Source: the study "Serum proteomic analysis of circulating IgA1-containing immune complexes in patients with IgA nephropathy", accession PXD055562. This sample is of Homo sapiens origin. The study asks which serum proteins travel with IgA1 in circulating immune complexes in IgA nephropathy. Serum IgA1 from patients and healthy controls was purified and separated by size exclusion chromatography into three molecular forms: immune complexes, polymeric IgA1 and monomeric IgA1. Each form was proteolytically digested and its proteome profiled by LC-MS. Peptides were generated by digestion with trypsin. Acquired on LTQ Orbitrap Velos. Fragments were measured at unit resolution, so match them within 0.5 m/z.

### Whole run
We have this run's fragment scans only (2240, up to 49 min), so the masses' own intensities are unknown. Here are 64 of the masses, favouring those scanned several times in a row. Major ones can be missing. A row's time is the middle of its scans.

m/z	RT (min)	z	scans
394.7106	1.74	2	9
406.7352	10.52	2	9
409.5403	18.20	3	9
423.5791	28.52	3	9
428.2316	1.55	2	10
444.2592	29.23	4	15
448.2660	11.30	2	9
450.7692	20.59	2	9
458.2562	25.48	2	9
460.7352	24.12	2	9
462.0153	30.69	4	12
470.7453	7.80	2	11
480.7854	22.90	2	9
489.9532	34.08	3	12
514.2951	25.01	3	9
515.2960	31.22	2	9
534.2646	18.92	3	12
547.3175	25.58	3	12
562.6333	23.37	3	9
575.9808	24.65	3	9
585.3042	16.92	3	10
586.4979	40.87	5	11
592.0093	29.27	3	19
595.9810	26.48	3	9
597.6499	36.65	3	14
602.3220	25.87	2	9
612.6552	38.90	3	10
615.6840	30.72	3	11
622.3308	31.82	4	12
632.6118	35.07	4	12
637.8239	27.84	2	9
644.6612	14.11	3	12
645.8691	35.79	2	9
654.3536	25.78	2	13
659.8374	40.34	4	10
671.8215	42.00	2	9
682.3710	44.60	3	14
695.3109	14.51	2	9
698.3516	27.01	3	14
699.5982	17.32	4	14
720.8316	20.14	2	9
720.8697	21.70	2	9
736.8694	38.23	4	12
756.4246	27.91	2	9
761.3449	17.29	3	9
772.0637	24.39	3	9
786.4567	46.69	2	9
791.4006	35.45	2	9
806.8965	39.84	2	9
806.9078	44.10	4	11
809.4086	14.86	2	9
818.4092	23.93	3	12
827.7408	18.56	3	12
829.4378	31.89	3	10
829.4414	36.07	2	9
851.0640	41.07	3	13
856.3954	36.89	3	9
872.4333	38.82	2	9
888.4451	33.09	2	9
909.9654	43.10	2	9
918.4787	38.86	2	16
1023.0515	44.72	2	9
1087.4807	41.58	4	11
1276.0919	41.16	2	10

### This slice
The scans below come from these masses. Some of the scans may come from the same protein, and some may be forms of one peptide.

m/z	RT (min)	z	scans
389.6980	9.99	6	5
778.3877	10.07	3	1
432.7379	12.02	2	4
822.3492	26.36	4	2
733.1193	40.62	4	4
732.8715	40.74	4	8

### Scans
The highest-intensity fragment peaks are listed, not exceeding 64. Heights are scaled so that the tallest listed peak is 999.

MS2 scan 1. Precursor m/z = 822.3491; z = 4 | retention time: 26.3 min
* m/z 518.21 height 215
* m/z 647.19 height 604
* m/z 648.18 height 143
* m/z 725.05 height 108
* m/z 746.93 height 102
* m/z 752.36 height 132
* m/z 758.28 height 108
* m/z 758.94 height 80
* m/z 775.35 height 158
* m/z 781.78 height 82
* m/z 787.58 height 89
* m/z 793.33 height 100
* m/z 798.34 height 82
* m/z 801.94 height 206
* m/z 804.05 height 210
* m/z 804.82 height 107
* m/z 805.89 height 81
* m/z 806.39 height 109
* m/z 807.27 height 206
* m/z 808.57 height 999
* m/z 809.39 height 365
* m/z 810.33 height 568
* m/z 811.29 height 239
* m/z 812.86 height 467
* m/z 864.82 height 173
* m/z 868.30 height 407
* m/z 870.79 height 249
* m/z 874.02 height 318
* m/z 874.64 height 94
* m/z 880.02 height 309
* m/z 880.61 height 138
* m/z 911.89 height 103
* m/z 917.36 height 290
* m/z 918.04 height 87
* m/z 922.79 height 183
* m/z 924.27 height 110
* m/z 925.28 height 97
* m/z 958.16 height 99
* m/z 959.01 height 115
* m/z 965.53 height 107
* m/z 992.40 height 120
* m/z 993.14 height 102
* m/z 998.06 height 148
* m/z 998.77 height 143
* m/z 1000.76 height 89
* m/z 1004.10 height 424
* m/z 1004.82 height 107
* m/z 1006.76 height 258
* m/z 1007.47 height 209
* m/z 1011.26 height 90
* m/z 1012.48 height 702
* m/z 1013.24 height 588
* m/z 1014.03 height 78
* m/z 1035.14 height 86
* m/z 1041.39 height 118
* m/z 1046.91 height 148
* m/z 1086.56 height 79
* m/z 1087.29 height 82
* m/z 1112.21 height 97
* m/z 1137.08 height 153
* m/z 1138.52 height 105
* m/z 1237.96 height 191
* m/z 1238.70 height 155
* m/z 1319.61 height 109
Proposed sequence: TFYSCTTEGRQDGHLWCSTTSN(deam)YEQDQK - tentative; else TFYSCTTEGRQDGHLWCSTTSNYEQDQ(deam)K - speculative; else TFYSCTTEGRQDGHLWCSTTSNYEQ(deam)DQK - speculative; else TFYSCTTEGRQ(deam)DGHLWCSTTSNYEQDQK - speculative
Positional isomers that this scan does not fully resolve.
Identified fragments (first sequence):
m/z 1012.48: y8
m/z 647.19: y5
m/z 810.33: y6
m/z 1006.76: y17²⁺
m/z 811.29: y6 iso1
m/z 518.21: y4
m/z 648.18: y5 iso1
m/z 793.33: y6-NH3
m/z 758.94: b20³⁺

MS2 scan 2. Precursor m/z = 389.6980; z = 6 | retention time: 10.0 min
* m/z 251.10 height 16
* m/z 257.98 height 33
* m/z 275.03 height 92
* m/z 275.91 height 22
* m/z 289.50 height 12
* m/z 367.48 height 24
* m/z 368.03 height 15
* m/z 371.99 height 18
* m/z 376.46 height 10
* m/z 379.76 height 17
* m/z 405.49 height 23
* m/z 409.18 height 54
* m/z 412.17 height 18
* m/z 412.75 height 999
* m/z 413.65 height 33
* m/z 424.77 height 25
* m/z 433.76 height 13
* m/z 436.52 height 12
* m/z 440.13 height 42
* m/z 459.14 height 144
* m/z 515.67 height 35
Proposed sequence: HHPEHFSGRPREDRVPHSR - good
Identified fragments:
m/z 275.03: b2

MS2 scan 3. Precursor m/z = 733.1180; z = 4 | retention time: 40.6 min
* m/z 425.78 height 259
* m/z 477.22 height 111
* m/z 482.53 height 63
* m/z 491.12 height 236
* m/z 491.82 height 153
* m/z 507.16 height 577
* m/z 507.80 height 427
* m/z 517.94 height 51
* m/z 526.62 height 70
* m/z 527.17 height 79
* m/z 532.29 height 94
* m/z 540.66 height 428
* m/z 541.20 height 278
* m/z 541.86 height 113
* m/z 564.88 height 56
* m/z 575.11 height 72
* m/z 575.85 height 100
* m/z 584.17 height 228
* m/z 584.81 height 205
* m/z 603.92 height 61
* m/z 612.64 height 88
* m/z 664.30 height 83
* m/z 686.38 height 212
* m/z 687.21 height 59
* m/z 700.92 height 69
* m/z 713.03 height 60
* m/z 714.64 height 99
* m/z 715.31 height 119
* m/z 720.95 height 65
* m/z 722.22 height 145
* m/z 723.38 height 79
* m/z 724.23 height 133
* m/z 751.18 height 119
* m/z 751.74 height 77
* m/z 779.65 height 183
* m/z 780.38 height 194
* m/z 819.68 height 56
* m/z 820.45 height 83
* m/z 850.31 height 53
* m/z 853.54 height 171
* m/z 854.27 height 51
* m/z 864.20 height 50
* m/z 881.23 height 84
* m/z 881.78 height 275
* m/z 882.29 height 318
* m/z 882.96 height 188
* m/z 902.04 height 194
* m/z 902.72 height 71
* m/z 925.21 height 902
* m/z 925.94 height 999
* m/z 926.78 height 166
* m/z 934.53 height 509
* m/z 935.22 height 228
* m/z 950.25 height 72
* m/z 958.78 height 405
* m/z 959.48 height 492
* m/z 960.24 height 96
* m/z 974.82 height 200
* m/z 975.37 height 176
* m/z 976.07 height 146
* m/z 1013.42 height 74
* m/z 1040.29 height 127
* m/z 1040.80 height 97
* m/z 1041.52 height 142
Proposed sequence: KPDVSHGEMVSGFGPIYN(deam)YKDTIVFK - good
Identified fragments:
m/z 925.94: y16²⁺
m/z 934.53: y25³⁺
m/z 540.66: b10²⁺
m/z 958.78: b18²⁺
m/z 882.29: y15²⁺
m/z 425.78: b8²⁺ or y7²⁺
m/z 686.38: b13²⁺
m/z 780.38: y13²⁺
m/z 975.37: y17²⁺
m/z 853.54: y14²⁺
m/z 722.22: y6
m/z 715.31: b14²⁺
m/z 1040.80: y18²⁺ or b19²⁺
m/z 664.30: b6
m/z 723.38: y6 iso1
m/z 527.17: b5
m/z 1013.42: y8
m/z 564.88: y9²⁺

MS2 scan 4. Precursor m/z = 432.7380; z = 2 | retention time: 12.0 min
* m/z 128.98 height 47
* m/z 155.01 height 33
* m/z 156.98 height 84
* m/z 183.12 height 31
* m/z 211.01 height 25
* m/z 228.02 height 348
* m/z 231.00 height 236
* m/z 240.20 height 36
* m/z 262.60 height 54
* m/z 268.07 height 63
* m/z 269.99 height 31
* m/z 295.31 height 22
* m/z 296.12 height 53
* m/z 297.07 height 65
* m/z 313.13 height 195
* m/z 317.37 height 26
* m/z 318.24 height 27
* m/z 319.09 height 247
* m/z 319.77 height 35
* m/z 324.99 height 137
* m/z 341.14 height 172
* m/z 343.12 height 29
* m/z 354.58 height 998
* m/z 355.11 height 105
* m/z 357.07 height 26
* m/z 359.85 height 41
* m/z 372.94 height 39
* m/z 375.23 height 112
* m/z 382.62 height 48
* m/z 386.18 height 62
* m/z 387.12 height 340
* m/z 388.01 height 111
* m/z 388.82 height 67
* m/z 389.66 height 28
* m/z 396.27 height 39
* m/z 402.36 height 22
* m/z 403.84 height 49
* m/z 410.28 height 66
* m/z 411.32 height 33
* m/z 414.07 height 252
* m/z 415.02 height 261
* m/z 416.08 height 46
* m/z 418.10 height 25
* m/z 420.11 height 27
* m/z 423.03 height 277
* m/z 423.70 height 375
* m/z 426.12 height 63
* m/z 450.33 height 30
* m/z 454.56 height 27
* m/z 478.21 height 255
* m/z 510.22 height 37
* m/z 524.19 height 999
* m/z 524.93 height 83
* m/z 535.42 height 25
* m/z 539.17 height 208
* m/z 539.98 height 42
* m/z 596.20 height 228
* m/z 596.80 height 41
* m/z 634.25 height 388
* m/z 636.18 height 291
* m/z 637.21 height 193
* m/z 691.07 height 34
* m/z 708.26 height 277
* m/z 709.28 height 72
Proposed sequence: GVALHRPD - firm
Identified fragments:
m/z 524.19: y4
m/z 354.58: y6²⁺
m/z 634.25: b6
m/z 423.70: precursor-H2O²⁺
m/z 228.02: b3
m/z 387.12: y3
m/z 708.26: y6
m/z 478.21: b5
m/z 319.09: y5²⁺
m/z 231.00: y2
m/z 313.13: a4
m/z 637.21: y5
m/z 341.14: b4
m/z 388.01: y3 iso1
m/z 156.98: b2
m/z 709.28: y6 iso1
m/z 128.98: a2

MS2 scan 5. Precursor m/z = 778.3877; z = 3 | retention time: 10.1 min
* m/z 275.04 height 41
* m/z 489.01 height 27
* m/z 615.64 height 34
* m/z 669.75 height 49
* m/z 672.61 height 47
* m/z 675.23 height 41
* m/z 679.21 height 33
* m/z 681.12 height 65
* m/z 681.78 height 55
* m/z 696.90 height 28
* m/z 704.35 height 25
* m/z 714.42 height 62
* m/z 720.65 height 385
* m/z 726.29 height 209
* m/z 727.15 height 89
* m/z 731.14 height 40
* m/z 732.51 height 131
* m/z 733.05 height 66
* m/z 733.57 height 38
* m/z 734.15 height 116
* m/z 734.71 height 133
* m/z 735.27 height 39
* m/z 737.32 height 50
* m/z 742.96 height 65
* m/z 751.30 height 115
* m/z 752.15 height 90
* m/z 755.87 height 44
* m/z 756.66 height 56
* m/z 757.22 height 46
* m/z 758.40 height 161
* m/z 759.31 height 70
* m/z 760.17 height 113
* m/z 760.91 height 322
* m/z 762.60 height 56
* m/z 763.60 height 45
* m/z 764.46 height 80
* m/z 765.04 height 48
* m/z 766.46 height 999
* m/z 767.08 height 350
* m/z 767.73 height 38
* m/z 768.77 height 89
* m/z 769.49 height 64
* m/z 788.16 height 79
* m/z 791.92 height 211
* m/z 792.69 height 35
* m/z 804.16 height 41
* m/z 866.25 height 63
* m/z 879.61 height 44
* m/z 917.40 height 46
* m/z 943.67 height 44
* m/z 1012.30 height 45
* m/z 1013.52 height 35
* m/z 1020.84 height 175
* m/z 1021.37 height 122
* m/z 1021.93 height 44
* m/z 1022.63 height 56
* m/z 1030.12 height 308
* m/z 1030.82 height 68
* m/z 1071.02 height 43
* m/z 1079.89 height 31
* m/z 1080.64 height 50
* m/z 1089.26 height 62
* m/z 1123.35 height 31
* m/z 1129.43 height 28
Proposed sequence: HHPEHFSGRPREDRVPHSR - good
Identified fragments:
m/z 720.65: b18³⁺
m/z 1030.12: y17²⁺
m/z 791.92: b13²⁺
m/z 734.71: b12²⁺
m/z 1021.37: y17-H2O²⁺ or y17-NH3²⁺
m/z 751.30: y6
m/z 275.04: b2

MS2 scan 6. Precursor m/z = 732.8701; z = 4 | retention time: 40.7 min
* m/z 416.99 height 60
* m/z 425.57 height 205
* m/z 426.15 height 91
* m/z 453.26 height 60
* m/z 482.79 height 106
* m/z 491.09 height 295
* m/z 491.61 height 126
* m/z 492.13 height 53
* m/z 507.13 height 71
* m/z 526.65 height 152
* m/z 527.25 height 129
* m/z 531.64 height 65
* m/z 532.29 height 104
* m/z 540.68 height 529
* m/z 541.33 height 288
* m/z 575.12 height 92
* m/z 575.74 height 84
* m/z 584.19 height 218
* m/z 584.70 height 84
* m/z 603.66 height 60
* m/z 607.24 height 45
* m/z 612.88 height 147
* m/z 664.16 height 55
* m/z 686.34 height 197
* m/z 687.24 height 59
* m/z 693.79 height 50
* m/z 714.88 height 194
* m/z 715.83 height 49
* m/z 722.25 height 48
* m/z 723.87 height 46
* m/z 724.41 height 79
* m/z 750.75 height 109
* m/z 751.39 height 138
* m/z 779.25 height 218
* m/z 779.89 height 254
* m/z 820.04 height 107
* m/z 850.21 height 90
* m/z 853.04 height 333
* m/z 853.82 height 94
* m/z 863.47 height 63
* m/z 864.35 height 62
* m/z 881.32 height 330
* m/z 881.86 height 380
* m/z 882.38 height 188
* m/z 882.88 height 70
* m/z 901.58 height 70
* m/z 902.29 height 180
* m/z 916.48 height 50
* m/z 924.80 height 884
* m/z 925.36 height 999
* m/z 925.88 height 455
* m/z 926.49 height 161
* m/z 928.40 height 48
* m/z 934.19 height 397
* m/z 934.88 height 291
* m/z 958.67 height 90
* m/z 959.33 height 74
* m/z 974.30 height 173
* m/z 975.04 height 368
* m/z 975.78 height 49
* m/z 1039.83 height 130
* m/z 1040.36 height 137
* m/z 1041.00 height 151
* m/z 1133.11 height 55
Against scan 3, this peptide measures about 0.99 Da lighter. Recurring here: scan 3's b13²⁺, b14²⁺, b18²⁺, y6, y13²⁺, y14²⁺, y15²⁺ and y25³⁺.
Proposed sequence: KPDVSHGEMVSGFGPIYNYKDTIVFK - firm
Identified fragments:
m/z 925.36: y16²⁺
m/z 540.68: b10²⁺
m/z 934.19: y25³⁺
m/z 881.86: y15²⁺
m/z 853.04: y14²⁺
m/z 779.89: y13²⁺
m/z 584.19: b11²⁺
m/z 686.34: b13²⁺
m/z 714.88: b14²⁺
m/z 612.88: b12²⁺
m/z 1039.83: b19²⁺ or y18²⁺
m/z 527.25: b5
m/z 820.04: b16²⁺
m/z 850.21: b8 or y7
m/z 958.67: b18²⁺
m/z 901.58: b17²⁺
m/z 1133.11: y20²⁺
m/z 664.16: b6
m/z 722.25: y6
m/z 607.24: y5

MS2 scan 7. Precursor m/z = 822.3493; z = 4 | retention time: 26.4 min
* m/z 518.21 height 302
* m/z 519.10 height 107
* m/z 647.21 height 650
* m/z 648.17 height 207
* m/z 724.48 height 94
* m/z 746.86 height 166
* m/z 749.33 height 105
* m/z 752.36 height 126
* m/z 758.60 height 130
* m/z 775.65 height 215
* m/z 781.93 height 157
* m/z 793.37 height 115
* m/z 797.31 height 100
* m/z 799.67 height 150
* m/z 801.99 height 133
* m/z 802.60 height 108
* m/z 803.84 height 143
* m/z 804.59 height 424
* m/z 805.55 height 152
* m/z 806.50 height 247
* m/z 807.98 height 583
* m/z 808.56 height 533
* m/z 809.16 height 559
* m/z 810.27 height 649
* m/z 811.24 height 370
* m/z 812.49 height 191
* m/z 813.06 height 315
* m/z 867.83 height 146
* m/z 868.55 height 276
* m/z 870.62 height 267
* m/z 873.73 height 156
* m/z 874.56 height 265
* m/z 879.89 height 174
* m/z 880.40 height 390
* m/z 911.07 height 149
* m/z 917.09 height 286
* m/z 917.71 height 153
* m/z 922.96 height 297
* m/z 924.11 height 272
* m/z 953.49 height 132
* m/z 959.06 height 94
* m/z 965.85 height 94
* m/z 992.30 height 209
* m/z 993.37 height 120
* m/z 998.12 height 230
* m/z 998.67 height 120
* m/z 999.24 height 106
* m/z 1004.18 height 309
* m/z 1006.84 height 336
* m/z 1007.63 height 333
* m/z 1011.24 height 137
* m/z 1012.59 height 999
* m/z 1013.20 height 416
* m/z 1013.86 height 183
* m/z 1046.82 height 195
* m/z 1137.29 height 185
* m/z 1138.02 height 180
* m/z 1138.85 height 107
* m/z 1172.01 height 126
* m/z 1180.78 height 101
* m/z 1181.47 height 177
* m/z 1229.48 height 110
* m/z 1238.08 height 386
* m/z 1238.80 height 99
Proposed sequence: TFYSCTTEGRQDGHLWCSTTSN(deam)YEQDQK - speculative; else TFYSCTTEGRQDGHLWCSTTSNYEQDQK isolated at M+1 - speculative; else TFYSCTTEGRQDGHLWCSTTSNYEQDQ(deam)K - speculative; else TFYSCTTEGRQDGHLWCSTTSNYEQ(deam)DQK - speculative
Identified fragments (first sequence):
m/z 1012.59: y8
m/z 647.21: y5
m/z 810.27: y6
m/z 811.24: y6 iso1
m/z 1006.84: y17²⁺
m/z 518.21: y4
m/z 648.17: y5 iso1
m/z 1138.02: b20²⁺
m/z 1181.47: b21²⁺
m/z 519.10: y4 iso1

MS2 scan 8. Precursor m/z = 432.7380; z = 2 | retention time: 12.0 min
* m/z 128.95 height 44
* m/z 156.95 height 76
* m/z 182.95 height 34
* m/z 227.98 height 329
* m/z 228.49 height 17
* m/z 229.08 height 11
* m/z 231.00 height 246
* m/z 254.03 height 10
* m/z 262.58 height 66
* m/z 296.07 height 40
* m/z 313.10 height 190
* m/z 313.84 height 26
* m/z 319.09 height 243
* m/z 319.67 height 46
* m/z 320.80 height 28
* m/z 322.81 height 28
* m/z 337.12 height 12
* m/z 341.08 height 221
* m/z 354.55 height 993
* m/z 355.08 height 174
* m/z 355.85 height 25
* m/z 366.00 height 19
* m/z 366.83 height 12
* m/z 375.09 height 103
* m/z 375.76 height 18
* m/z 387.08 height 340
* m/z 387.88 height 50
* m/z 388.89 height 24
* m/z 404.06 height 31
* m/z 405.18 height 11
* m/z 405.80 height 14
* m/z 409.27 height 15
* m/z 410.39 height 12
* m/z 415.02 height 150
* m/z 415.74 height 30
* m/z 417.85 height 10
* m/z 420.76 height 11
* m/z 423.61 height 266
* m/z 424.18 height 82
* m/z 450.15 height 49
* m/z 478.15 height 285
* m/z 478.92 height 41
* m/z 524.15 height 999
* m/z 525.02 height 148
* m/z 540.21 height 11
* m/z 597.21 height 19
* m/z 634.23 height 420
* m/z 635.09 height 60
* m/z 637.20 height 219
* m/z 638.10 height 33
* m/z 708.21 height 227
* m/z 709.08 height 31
Same precursor as scan 4 and at about the same time. Shared peaks include scan 4's b6, y2, y3, y4, y5, y5²⁺, y6 and y6²⁺.
Proposed sequence: GVALHRPD - firm
Identified fragments:
m/z 524.15: y4
m/z 354.55: y6²⁺
m/z 634.23: b6
m/z 387.08: y3
m/z 227.98: b3
m/z 478.15: b5
m/z 423.61: precursor-H2O²⁺
m/z 231.00: y2
m/z 319.09: y5²⁺
m/z 708.21: y6
m/z 341.08: b4
m/z 637.20: y5
m/z 313.10: a4
m/z 525.02: y4 iso1
m/z 156.95: b2
m/z 262.58: y4²⁺
m/z 635.09: b6 iso1
m/z 450.15: a5
m/z 128.95: a2
m/z 638.10: y5 iso1
m/z 404.06: y7²⁺
m/z 709.08: y6 iso1

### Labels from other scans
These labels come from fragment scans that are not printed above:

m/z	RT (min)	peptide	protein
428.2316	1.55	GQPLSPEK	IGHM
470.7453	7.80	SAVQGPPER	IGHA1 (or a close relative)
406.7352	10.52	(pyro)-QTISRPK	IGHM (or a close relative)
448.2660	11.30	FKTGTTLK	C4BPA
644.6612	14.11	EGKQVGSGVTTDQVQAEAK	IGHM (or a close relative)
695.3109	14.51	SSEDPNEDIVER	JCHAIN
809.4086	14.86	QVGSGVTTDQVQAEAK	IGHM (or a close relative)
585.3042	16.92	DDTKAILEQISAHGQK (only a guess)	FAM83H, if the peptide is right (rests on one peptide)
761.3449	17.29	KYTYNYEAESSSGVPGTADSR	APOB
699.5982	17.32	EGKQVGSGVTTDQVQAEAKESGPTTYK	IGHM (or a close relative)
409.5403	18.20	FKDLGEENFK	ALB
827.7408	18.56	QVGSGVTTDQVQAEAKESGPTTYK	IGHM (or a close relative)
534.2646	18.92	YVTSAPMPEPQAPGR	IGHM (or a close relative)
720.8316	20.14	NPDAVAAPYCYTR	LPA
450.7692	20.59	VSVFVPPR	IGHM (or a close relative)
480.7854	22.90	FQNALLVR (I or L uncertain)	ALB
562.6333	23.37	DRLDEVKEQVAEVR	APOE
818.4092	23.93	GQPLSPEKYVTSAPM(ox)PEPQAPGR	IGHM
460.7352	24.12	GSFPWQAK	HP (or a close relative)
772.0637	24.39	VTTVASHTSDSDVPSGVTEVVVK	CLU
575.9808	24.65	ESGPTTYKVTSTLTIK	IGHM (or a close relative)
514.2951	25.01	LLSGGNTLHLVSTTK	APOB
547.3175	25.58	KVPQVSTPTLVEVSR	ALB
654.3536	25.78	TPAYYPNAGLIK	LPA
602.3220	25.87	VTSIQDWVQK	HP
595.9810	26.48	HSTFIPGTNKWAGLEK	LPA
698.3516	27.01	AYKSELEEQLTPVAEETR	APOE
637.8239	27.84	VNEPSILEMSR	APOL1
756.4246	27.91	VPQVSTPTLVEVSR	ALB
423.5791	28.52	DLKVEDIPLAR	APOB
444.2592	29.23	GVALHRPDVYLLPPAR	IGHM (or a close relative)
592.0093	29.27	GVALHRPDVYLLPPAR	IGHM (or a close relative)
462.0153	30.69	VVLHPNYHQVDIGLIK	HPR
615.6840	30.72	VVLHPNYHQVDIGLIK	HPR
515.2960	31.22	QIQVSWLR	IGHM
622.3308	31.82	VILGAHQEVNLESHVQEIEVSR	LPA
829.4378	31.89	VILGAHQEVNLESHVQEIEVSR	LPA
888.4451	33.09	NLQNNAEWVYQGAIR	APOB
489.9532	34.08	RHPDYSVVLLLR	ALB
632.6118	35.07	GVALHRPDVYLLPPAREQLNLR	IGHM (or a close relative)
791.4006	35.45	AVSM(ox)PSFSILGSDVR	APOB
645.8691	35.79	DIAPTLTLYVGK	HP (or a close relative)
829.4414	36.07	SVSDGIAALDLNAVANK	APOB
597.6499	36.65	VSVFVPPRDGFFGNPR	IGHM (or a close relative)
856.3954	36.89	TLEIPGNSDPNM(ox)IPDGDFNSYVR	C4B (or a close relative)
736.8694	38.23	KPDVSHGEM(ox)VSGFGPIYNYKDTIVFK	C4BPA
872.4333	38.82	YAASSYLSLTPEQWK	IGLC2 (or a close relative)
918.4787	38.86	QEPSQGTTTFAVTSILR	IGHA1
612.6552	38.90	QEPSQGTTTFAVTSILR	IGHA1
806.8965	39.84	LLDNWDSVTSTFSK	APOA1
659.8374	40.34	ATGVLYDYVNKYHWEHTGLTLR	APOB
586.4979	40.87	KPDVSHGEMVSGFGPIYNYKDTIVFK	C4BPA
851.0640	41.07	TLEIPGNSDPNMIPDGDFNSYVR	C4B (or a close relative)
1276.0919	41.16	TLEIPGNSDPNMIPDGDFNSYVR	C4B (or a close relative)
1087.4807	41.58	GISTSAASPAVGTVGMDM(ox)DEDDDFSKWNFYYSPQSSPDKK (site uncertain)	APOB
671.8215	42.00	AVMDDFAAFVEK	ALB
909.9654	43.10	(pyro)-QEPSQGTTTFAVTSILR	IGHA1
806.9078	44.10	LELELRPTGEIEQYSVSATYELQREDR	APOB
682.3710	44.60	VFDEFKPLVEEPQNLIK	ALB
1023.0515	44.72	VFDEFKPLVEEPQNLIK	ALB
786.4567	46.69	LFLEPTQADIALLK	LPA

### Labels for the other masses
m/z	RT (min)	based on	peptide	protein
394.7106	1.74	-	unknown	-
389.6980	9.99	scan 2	HHPEHFSGRPREDRVPHSR	FN1
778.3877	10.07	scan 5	HHPEHFSGRPREDRVPHSR	FN1
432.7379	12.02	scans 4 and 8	GVALHRPD	IGHM (or a close relative)
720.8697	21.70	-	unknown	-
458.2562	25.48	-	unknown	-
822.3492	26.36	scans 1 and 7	TFYSCTTEGRQDGHLWCSTTSN(deam)YEQDQK (only a guess)	FN1, if the peptide is right
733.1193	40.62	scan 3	KPDVSHGEMVSGFGPIYN(deam)YKDTIVFK	C4BPA
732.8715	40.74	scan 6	KPDVSHGEMVSGFGPIYNYKDTIVFK	C4BPA